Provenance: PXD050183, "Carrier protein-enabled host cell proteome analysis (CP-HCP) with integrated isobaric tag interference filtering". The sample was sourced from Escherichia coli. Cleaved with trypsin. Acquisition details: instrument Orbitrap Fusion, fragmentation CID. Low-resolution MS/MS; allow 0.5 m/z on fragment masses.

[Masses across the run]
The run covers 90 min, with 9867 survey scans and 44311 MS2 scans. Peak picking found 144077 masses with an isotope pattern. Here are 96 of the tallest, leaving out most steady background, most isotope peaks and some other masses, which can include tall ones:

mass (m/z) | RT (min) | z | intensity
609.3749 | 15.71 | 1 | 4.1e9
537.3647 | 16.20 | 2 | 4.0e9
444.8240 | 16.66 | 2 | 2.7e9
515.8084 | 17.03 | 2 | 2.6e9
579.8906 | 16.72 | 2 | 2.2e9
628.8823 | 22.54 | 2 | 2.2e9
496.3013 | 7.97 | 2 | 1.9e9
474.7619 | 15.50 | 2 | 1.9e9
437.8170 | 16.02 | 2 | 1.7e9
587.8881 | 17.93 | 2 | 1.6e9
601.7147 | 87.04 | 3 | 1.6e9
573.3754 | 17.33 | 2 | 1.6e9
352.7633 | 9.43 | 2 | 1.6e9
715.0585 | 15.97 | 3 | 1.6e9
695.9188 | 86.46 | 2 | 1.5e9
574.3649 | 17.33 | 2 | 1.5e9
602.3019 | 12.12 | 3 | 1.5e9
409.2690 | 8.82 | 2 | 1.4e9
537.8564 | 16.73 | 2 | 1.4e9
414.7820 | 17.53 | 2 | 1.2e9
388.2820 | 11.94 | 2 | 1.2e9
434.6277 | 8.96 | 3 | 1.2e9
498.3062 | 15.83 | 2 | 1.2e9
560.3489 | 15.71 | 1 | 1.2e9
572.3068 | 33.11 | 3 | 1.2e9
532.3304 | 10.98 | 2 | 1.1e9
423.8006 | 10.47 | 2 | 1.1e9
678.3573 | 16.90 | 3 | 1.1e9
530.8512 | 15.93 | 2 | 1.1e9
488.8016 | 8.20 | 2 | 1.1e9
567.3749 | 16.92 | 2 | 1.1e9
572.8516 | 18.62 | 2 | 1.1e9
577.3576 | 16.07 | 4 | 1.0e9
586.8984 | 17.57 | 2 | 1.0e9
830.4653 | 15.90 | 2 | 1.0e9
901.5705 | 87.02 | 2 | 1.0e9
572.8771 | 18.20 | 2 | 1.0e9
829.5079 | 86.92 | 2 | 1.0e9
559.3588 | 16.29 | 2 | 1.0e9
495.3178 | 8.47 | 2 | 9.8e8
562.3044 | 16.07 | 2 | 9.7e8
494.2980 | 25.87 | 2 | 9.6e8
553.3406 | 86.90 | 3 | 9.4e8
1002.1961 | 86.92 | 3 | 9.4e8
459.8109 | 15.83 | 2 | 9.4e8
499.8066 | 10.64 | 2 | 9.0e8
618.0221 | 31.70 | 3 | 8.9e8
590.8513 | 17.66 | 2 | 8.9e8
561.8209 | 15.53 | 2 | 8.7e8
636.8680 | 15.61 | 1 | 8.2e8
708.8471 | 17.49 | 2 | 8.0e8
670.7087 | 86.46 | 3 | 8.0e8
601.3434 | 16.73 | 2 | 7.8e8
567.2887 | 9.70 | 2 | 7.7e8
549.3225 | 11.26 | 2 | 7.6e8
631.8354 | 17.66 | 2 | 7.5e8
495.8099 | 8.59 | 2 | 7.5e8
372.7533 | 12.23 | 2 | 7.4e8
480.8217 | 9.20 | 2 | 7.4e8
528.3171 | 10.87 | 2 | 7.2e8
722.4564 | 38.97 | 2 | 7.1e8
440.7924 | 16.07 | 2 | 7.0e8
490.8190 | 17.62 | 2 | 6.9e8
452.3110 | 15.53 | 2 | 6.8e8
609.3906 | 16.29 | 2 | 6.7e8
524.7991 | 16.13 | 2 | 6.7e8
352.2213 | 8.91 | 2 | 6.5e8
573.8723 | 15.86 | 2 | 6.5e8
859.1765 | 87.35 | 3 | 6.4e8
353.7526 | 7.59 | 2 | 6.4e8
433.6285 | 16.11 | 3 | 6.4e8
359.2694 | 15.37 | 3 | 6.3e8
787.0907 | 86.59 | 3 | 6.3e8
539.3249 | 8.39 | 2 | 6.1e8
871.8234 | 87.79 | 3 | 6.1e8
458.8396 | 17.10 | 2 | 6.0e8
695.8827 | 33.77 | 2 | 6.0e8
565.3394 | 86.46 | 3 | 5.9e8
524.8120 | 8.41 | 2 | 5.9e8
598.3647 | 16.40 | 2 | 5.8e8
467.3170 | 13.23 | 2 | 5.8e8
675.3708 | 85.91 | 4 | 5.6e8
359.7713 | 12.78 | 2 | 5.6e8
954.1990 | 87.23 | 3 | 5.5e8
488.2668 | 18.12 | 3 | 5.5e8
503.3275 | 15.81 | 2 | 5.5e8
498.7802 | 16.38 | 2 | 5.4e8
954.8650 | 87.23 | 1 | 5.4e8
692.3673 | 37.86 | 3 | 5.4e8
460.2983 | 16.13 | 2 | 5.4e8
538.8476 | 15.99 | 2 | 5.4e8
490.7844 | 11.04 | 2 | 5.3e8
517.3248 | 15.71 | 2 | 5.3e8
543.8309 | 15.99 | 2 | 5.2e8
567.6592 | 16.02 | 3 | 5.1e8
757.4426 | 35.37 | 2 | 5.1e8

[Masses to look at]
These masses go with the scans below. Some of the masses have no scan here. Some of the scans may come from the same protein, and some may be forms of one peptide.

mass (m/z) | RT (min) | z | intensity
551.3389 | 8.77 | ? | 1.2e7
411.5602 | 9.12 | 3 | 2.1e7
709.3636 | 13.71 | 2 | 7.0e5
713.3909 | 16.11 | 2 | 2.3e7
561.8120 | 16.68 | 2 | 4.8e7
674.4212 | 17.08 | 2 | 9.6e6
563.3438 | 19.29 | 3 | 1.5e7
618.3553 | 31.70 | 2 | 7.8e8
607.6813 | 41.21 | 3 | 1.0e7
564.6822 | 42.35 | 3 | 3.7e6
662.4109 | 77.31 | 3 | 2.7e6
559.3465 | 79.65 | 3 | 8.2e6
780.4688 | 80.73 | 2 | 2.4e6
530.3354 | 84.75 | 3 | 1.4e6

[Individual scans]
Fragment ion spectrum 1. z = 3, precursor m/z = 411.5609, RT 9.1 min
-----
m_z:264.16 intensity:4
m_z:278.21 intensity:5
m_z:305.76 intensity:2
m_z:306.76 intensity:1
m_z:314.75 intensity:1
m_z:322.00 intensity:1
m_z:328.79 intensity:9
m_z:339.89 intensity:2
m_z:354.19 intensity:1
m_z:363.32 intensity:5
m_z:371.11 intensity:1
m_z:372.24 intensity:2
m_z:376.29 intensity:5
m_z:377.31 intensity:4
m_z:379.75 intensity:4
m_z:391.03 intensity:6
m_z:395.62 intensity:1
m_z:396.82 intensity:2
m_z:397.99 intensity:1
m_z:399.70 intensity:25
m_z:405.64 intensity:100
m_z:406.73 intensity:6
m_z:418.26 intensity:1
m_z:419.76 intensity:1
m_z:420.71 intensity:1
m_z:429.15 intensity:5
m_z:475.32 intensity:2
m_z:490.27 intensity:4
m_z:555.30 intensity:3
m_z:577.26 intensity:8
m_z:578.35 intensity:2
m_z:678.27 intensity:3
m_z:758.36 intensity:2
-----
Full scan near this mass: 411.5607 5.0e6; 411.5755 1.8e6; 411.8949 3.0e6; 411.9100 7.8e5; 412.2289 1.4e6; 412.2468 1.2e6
Assigned peaks: y4+ (490.27), y5+ (577.26), y6+ (678.27), b3+ (555.30), b3++ (278.21), b4++ (328.79), b5++ (372.24), b5-H2O++ (363.32), y7-NH3++ or y7-H2O++ (399.70), prec-H2O+++ (405.64), y5+ 13C (578.35)
Rank 1: [+229.1629]-TSHTSIMAR - 98%

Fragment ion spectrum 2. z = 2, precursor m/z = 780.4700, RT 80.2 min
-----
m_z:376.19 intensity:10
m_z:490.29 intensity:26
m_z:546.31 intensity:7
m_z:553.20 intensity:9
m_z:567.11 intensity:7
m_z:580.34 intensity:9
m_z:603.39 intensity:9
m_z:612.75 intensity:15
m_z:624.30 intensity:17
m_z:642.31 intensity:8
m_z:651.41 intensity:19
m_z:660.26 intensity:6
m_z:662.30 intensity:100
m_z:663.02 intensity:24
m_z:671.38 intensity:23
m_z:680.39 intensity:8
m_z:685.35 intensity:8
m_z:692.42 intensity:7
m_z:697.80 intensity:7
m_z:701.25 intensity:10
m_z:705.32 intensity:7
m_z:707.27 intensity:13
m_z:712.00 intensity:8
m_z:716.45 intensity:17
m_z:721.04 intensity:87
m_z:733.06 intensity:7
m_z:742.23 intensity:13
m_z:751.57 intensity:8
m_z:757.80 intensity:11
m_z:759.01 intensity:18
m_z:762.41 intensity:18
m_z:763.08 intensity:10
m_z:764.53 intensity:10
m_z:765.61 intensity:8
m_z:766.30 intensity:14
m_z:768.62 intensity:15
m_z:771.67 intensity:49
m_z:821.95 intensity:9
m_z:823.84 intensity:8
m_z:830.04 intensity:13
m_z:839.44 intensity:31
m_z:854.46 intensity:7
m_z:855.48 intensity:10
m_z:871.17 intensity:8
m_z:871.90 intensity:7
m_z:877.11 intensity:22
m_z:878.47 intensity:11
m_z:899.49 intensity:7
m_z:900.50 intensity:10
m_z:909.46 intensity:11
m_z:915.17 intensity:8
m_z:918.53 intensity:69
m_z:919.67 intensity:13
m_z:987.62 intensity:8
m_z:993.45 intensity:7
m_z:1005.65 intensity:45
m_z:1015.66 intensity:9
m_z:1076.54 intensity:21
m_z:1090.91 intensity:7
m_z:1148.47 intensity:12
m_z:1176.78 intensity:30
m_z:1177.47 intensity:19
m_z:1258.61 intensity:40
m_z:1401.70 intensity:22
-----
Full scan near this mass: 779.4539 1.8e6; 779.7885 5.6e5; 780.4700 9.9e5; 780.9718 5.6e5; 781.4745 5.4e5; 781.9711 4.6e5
Assigned peaks: y1+ (376.19), y3+ (580.34), y4+ (651.41), y5+ (764.53), y7+ (918.53), y8+ (1005.65), y9+ (1076.54), y12++ (680.39), b7+ (642.31), b10+ (909.46), y8-H2O+ (987.62), b7-H2O+ (624.30), prec-H2O++ (771.67), y7+ 13C (919.67)
Rank 1: ISGILASPGIAFGK[+229.1629] - 99%

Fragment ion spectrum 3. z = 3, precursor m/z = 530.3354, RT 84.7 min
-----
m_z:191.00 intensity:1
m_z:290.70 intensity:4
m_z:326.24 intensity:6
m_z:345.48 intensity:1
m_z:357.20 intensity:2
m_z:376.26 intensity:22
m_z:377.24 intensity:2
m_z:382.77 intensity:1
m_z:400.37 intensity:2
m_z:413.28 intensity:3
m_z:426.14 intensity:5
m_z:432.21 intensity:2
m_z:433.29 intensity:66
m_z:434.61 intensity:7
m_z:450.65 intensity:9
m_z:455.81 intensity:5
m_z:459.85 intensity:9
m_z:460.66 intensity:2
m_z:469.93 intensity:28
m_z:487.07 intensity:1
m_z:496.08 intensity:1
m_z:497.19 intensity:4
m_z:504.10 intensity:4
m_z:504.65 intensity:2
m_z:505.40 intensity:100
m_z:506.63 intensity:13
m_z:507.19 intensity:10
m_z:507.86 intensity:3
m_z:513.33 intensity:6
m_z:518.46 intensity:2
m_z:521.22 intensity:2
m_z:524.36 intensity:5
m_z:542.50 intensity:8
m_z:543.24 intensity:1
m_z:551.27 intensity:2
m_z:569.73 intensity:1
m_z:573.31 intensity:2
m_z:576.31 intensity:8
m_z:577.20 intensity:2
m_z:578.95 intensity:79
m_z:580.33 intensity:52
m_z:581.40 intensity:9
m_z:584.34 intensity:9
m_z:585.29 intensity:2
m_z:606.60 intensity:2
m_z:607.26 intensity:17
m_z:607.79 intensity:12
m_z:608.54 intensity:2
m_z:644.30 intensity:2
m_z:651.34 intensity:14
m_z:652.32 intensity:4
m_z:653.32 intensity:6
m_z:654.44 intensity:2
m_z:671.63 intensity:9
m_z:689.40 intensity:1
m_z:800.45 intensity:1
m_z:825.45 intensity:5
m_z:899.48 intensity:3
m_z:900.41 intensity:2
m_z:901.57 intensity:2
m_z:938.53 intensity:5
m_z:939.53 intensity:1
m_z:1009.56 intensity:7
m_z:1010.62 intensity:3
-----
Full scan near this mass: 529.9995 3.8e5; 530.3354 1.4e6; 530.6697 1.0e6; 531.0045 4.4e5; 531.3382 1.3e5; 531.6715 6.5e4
Compared with scan 2, the neutral mass is about 29.06 Da heavier. The peaks in common include scan 2's y1+, y3+ and y4+. Shifted by that mass: that scan's b10+ to 938.53 (b8+ here).
Assigned peaks: y1+ (376.26), y2+ (433.29), y3+ (580.33), y3++ (290.70), y4+ (651.34), y4++ (326.24), y7++ (459.85), b2+ (400.37), b3+ (513.33), b4+ (584.34), b7+ (825.45), b7++ (413.28), b8+ (938.53), b8++ (469.93), b9+ (1009.56), b9++ (505.40), b10++ (578.95), b11++ (607.26), b5-H2O+ (653.32), y1+ 13C (377.24), y3+ 13C (581.40), b4+ 13C (585.29), y4+ 13C (652.32), b5-H2O+ 13C (654.44), b8+ 13C (939.53), b9+ 13C (1010.62)
Rank 1: [+229.1629]-GILASPGIAFGK[+229.1629] - 99%

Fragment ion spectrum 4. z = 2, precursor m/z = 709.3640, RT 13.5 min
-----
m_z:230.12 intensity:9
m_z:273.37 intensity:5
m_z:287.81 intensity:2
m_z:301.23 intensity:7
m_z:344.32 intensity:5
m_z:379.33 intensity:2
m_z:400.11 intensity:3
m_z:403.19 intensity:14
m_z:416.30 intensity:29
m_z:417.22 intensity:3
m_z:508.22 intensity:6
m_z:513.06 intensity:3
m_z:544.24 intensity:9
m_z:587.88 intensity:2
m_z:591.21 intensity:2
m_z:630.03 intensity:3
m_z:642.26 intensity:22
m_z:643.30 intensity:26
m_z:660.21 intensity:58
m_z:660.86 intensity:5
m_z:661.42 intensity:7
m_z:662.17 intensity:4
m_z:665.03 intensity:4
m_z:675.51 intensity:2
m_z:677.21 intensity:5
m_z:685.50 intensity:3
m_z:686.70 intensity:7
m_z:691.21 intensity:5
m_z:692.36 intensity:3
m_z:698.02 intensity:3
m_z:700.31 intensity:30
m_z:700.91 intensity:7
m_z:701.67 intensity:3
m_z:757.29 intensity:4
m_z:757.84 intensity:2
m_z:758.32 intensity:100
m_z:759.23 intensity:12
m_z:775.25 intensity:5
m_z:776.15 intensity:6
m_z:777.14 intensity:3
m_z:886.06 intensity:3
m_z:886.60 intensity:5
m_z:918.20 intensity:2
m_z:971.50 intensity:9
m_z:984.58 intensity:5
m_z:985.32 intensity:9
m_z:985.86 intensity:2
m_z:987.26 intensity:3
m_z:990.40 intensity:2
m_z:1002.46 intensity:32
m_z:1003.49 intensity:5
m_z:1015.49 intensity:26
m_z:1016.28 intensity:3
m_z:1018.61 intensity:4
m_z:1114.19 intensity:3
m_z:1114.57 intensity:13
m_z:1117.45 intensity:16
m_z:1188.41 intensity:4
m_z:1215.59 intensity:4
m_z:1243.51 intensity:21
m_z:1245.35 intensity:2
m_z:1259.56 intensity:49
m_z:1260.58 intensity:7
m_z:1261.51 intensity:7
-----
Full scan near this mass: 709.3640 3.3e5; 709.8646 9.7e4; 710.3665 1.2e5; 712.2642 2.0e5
Assigned peaks: y3+ (403.19), y5+ (660.21), y6+ (775.25), y8+ (1002.46), y9+ (1117.45), b1+ (301.23), b2+ (416.30), b3+ (544.24), b4+ (643.30), b5+ (758.32), b7+ (1015.49), b8+ (1114.57), b9+ (1243.51), y5-H2O+ (642.26), y6-H2O+ (757.29), y8-NH3+ (985.32), a9+ (1215.59), prec-H2O++ (700.31), b2+ 13C (417.22), b5+ 13C (759.23), y8+ 13C (1003.49)
Rank 1: [+229.1629]-ADQVDQEVER - 99%

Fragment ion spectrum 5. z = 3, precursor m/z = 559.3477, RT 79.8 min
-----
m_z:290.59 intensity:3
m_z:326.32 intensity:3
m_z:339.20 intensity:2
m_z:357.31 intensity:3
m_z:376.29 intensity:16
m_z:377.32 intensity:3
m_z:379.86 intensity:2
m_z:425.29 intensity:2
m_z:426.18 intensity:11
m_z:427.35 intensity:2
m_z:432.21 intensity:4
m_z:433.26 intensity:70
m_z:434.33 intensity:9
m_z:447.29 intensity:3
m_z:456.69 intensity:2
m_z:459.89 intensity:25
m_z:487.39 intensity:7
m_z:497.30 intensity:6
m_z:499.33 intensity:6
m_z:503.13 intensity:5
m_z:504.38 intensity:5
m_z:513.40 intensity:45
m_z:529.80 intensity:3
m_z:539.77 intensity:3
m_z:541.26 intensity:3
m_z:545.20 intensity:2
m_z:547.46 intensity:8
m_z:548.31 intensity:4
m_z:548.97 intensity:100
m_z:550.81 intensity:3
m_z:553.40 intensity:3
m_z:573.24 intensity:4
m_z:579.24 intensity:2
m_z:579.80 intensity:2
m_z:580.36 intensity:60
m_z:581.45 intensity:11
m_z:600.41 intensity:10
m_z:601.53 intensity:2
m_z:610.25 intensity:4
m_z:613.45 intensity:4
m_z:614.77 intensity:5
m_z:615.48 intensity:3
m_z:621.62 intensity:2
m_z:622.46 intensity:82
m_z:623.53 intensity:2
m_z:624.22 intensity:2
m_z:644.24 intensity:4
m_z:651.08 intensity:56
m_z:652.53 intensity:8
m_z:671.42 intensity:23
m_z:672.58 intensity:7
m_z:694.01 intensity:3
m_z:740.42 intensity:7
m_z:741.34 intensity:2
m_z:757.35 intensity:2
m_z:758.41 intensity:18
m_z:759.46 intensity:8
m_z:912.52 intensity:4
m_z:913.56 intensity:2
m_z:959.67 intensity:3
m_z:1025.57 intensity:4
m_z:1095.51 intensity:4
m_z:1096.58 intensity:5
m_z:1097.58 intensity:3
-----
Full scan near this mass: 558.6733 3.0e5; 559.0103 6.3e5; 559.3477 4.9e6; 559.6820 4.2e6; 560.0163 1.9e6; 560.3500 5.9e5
Relative to scan 3, this peptide measures about 87.04 Da heavier. Recurring here: that scan's y1+, y2+, y3+ and y7++. Shifted by that mass: scan 3's b2+ to 487.39 (b3+ here), b3+ to 600.41 (b4+ here), b4+ to 671.42 (b5+ here), b7+ to 912.52 (b8+ here), b8+ to 1025.57 (b9+ here).
Assigned peaks: y1+ (376.29), y2+ (433.26), y3+ (580.36), y7++ (459.89), b3+ (487.39), b4+ (600.41), b5+ (671.42), b6+ (758.41), b6++ (379.86), b8+ (912.52), b9+ (1025.57), b9++ (513.40), b10+ (1096.58), b10++ (548.97), b11++ (622.46), b12++ (651.08), b6-H2O+ (740.42), y1+ 13C (377.32), y2+ 13C (434.33), y3+ 13C (581.45), b4+ 13C (601.53), b5+ 13C (672.58), b6-H2O+ 13C (741.34), b6+ 13C (759.46), b8+ 13C (913.56), b10+ 13C (1097.58)
Rank 1: [+229.1629]-SGILASPGIAFGK[+229.1629] - 99%

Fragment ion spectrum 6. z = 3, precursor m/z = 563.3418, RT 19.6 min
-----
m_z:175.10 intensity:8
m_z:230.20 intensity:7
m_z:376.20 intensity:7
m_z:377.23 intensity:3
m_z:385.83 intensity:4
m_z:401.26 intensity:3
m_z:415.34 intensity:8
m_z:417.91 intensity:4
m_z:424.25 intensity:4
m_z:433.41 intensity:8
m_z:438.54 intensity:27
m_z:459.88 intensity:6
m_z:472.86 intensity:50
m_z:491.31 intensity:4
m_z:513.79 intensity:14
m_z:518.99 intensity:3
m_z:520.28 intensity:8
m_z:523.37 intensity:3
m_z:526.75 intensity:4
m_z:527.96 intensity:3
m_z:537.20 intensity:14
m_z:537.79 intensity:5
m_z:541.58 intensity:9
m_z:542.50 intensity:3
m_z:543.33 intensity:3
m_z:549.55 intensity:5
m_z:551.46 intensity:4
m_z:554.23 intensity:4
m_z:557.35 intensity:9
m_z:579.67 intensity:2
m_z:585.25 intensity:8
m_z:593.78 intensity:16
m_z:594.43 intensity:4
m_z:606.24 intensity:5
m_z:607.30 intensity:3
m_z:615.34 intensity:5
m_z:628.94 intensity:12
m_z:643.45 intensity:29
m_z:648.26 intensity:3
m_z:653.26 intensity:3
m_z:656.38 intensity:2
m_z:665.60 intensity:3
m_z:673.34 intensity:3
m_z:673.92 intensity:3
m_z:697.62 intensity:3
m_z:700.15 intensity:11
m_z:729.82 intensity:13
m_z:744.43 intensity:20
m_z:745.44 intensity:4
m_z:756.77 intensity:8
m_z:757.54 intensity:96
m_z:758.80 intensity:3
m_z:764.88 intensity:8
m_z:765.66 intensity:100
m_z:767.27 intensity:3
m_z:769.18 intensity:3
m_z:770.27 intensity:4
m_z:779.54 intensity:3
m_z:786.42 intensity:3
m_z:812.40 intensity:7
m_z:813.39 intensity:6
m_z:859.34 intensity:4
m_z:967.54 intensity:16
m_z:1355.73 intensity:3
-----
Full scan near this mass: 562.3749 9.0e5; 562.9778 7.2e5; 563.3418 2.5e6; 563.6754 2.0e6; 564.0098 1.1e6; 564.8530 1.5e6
Assigned peaks: y1+ (175.10), y5+ (615.34), y6+ (744.43), y7+ (859.34), y9++ (673.34), b3++ (415.34), b4++ (472.86), b5++ (537.20), b6++ (593.78), b7++ (643.45), b8++ (700.15), b9++ (757.54), prec-H2O+++ (557.35), y6+ 13C (745.44)
Rank 1: [+229.1629]-LK[+229.1629]EDEIVIDR - 99%

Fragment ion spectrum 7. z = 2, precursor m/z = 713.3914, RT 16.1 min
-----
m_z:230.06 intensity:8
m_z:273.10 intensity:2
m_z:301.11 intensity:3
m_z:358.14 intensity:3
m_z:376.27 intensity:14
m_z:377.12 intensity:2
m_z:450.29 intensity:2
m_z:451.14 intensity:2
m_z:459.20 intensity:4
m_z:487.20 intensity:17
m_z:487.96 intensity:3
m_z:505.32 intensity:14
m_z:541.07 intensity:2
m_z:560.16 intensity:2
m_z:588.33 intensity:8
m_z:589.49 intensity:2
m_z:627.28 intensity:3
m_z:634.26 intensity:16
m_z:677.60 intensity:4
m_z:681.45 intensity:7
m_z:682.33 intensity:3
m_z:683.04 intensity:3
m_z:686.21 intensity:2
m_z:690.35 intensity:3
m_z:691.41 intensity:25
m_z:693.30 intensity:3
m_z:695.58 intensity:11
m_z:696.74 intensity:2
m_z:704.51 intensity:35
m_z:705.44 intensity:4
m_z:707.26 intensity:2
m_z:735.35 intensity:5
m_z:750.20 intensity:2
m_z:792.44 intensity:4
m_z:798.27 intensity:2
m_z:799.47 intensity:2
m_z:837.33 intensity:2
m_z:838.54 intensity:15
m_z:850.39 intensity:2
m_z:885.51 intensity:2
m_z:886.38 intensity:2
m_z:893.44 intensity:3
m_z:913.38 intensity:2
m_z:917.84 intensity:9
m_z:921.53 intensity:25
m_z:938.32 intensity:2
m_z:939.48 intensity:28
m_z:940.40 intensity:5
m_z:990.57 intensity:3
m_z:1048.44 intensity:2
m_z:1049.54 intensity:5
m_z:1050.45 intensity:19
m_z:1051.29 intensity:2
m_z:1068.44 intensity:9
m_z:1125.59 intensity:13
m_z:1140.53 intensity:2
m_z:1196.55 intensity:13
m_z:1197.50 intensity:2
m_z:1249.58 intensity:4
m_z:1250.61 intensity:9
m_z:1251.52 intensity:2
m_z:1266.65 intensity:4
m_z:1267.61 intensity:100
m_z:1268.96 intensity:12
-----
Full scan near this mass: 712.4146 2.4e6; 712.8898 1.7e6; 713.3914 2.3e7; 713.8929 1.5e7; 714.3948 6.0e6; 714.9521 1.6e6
Assigned peaks: y1+ (376.27), y2+ (505.32), y3+ (634.26), y4+ (691.41), y5+ (838.54), y6+ (939.48), y7+ (1068.44), y8+ (1125.59), b1+ (301.11), b2+ (358.14), b3+ (487.20), b4+ (588.33), b5+ (735.35), b6+ (792.44), b7+ (921.53), b8+ (1050.45), a3+ (459.20), a7+ (893.44), prec-H2O++ (704.51), y1+ 13C (377.12), b4+ 13C (589.49), y6+ 13C (940.40), b8+ 13C (1051.29)
Rank 1: [+229.1629]-AGETFGEEK[+229.1629] - 99%

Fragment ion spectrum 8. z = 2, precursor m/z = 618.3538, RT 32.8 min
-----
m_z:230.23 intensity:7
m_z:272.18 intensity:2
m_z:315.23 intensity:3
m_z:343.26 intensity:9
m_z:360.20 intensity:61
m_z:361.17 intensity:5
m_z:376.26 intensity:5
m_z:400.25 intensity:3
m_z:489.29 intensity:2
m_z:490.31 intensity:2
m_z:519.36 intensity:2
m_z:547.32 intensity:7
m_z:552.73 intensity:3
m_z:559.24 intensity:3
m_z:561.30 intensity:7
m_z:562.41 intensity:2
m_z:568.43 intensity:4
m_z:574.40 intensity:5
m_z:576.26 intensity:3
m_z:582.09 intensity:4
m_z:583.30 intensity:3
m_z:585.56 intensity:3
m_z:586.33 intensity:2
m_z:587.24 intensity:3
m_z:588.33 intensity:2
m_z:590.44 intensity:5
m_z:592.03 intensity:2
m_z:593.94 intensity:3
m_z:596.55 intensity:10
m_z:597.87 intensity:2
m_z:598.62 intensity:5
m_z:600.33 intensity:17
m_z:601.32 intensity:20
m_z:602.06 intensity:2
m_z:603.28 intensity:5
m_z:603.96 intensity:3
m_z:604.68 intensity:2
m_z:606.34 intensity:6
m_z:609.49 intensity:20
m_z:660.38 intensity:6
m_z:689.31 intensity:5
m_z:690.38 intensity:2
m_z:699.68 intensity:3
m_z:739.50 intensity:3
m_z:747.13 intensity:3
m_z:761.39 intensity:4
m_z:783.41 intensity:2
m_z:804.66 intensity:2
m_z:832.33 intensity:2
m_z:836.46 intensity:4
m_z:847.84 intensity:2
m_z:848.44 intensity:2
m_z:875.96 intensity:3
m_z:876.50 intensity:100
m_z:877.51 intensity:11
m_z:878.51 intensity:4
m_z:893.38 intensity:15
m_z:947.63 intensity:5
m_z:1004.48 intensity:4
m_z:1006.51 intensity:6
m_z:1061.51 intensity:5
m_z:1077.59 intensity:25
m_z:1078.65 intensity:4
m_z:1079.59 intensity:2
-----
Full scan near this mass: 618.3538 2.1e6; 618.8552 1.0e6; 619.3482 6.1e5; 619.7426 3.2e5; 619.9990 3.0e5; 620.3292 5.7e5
Assigned peaks: y4+ (360.20), y6+ (576.26), y7+ (689.31), y8+ (836.46), y9+ (893.38), b1+ (343.26), b2+ (400.25), b3+ (547.32), b4+ (660.38), b5+ (761.39), b6+ (876.50), b7+ (947.63), b8+ (1004.48), b9+ (1061.51), y3-NH3+ (272.18), y6-NH3+ (559.24), a1+ (315.23), a3+ (519.36), prec-H2O++ (609.49), y4+ 13C (361.17), y7+ 13C (690.38), b6+ 13C (877.51)
Rank 1: [+229.1629]-LGFITDAGGR - 99%

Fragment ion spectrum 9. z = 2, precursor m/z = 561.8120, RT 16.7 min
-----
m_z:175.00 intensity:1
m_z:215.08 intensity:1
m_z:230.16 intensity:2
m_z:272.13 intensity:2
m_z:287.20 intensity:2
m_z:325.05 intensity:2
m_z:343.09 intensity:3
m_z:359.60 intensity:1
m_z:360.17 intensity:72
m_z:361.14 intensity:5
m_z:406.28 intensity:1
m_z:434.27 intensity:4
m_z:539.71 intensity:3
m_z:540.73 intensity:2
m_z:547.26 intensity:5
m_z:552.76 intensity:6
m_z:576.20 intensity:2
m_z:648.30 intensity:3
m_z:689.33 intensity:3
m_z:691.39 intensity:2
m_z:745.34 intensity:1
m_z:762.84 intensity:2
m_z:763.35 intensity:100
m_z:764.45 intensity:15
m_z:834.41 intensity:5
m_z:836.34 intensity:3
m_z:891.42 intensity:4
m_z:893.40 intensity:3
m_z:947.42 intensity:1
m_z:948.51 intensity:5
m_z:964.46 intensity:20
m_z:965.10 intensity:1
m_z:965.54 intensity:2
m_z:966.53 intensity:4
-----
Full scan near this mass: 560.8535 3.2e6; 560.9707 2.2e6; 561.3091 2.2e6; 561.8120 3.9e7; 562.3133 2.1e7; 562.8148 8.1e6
Compared with scan 8, the neutral mass is about 113.08 Da lighter. The peaks in common include that scan's y4+, y7+ and y8+. Shifted by that mass: scan 8's b3+ to 434.27 (b2+ here), b4+ to 547.26 (b3+ here), b5+ to 648.30 (b4+ here), b6+ to 763.35 (b5+ here), b7+ to 834.41 (b6+ here).
Assigned peaks: y4+ (360.17), y7+ (689.33), y8+ (836.34), b2+ (434.27), b3+ (547.26), b4+ (648.30), b5+ (763.35), b6+ (834.41), b7+ (891.42), b8+ (948.51), y4-NH3+ (343.09), b5-H2O+ (745.34), prec-H2O++ (552.76), y4+ 13C (361.14), b5+ 13C (764.45)
Rank 1: [+229.1629]-GFITDAGGR - 99%

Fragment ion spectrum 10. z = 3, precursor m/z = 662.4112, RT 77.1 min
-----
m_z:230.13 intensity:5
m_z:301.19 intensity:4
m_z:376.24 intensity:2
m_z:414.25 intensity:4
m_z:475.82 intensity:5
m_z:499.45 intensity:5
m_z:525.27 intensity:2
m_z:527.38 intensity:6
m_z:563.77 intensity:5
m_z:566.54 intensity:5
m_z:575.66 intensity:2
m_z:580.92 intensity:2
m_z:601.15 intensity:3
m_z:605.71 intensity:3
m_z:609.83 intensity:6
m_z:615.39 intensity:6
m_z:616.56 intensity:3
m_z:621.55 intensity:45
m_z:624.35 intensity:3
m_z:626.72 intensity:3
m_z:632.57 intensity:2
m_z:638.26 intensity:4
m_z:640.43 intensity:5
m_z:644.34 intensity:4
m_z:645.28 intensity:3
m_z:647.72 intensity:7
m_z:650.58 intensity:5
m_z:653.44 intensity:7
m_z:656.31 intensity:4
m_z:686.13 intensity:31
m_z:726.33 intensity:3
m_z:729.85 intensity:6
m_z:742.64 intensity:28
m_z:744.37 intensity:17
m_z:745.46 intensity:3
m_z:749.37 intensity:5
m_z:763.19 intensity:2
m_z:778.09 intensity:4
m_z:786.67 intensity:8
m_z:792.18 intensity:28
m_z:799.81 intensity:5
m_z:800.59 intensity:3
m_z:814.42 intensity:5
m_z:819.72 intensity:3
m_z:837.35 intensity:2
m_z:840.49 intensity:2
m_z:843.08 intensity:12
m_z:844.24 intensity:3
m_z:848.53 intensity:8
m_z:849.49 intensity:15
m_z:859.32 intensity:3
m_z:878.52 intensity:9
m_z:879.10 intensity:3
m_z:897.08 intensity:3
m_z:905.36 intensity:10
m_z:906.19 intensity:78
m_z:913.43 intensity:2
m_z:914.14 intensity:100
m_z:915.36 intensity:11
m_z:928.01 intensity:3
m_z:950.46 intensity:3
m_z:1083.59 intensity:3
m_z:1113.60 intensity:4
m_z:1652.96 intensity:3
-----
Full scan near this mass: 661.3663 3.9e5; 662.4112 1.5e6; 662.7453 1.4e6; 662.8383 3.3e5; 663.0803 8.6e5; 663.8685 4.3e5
Relative to scan 6, the neutral mass is about 297.21 Da heavier. Shared peaks include scan 6's y5+, y6+ and y7+. Moved by the same mass, divided by the ion's charge: that scan's b4++ to 621.55 (b7++ here), b5++ to 686.13 (b8++ here), b6++ to 742.64 (b9++ here), b7++ to 792.18 (b10++ here), b8++ to 848.53 (b11++ here).
Assigned peaks: y5+ (615.39), y6+ (744.37), y7+ (859.32), y10++ (729.85), y11++ (786.67), y12++ (843.08), b1+ (301.19), b2+ (414.25), b3+ (527.38), b4+ (640.43), b7++ (621.55), b8++ (686.13), b9++ (742.64), b10++ (792.18), b11++ (848.53), b12++ (906.19), y5+ 13C (616.56), y6+ 13C (745.46)
Rank 1: [+229.1629]-ALLLK[+229.1629]EDEIVIDR - 99%

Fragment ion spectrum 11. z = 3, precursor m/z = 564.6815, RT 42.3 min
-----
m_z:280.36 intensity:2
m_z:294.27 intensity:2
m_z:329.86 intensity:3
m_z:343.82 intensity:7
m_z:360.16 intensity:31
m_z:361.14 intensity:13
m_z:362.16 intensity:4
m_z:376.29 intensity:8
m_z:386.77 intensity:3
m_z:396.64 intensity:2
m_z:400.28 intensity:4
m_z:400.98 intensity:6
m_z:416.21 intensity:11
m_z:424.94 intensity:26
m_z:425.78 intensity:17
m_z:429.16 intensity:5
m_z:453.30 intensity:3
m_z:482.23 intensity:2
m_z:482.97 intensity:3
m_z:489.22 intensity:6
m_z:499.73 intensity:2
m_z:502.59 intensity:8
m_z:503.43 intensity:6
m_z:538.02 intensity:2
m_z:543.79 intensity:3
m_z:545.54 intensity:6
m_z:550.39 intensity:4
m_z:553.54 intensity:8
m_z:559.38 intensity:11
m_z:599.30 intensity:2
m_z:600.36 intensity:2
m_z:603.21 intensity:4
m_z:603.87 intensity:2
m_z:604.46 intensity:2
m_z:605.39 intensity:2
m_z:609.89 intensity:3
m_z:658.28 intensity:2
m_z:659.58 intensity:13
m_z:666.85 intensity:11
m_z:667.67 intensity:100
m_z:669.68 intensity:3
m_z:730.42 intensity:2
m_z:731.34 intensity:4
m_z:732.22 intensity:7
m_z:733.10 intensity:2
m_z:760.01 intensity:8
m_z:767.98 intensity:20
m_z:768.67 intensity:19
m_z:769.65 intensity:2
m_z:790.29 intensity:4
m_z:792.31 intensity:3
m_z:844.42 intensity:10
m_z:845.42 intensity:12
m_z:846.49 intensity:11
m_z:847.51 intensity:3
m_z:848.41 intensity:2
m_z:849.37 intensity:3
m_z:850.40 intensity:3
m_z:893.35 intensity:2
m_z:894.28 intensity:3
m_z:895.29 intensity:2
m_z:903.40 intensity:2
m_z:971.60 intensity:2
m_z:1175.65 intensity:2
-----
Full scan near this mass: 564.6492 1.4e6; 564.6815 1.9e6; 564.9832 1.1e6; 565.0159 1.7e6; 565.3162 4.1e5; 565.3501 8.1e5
Assigned peaks: y4+ (360.16), y9+ (893.35), y11++ (553.54), b8++ (666.85)
Rank 1: [+229.1629]-K[+229.1629]VLGFITDAGGR - 99%

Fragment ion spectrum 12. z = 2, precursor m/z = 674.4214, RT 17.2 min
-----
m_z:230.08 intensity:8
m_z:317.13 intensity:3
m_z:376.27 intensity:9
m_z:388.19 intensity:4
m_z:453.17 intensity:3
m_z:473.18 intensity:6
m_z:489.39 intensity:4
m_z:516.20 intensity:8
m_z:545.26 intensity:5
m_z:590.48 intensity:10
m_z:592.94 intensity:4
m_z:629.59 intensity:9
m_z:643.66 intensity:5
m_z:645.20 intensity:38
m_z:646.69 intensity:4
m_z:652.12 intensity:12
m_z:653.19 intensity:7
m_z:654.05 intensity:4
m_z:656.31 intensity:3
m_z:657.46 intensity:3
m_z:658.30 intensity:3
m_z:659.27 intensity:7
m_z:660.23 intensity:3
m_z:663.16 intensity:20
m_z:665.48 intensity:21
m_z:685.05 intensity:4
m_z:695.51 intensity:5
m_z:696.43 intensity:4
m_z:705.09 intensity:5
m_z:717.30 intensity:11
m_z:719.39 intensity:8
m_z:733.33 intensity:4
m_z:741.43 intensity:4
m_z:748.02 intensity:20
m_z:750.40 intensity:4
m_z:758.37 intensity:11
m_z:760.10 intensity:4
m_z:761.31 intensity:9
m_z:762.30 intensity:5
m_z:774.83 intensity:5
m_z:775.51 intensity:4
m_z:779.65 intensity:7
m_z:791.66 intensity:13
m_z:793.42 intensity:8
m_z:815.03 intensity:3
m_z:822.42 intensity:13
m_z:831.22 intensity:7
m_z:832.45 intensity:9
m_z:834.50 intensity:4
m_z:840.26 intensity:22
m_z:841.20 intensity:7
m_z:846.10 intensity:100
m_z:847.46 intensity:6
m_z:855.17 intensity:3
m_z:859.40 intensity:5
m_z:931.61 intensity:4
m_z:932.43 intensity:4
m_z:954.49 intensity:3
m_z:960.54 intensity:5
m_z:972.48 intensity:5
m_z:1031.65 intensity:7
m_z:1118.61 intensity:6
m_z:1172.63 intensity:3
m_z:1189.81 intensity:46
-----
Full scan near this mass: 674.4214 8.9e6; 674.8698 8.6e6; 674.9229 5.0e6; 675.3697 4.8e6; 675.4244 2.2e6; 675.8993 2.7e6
Assigned peaks: y1+ (376.27), y2+ (489.39), y3+ (590.48), y4+ (719.39), y5+ (832.45), y6+ (960.54), y7+ (1031.65), b1+ (317.13), b2+ (388.19), b4+ (629.59), b5+ (758.37), b6+ (859.40), b7+ (972.48), b5-NH3+ (741.43), b7-H2O+ (954.49), prec-H2O++ (665.48)
Rank 1: [+229.1629]-SAQLETIK[+229.1629] - 99%

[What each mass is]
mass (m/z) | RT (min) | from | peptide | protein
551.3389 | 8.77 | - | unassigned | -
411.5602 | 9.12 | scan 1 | [+229.1629]-TSHTSIMAR | ptsI
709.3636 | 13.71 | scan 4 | [+229.1629]-ADQVDQEVER | ptsI
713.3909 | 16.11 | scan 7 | [+229.1629]-AGETFGEEK[+229.1629] | ptsI
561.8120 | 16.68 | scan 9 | [+229.1629]-GFITDAGGR | ptsI
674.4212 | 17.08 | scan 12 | [+229.1629]-SAQLETIK[+229.1629] | ptsI
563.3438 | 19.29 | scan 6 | [+229.1629]-LK[+229.1629]EDEIVIDR | ptsI
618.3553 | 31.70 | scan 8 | [+229.1629]-LGFITDAGGR | ptsI
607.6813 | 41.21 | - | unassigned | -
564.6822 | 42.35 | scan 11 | [+229.1629]-K[+229.1629]VLGFITDAGGR | ptsI
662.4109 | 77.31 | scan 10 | [+229.1629]-ALLLK[+229.1629]EDEIVIDR | ptsI
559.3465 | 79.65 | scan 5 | [+229.1629]-SGILASPGIAFGK[+229.1629] | ptsI
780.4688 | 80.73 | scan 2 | ISGILASPGIAFGK[+229.1629] | ptsI
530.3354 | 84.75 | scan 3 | [+229.1629]-GILASPGIAFGK[+229.1629] | ptsI

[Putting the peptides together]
- Scans 1, 2, 3, 4, 5, 6, 7, 8, 9, 10, 11 and 12: 12 peptides of Phosphoenolpyruvate-protein phosphotransferase (ptsI, P08839). These scans cover residues 2-28, 33-42, 51-58, 61-69 and 175-195 of its 575 residues.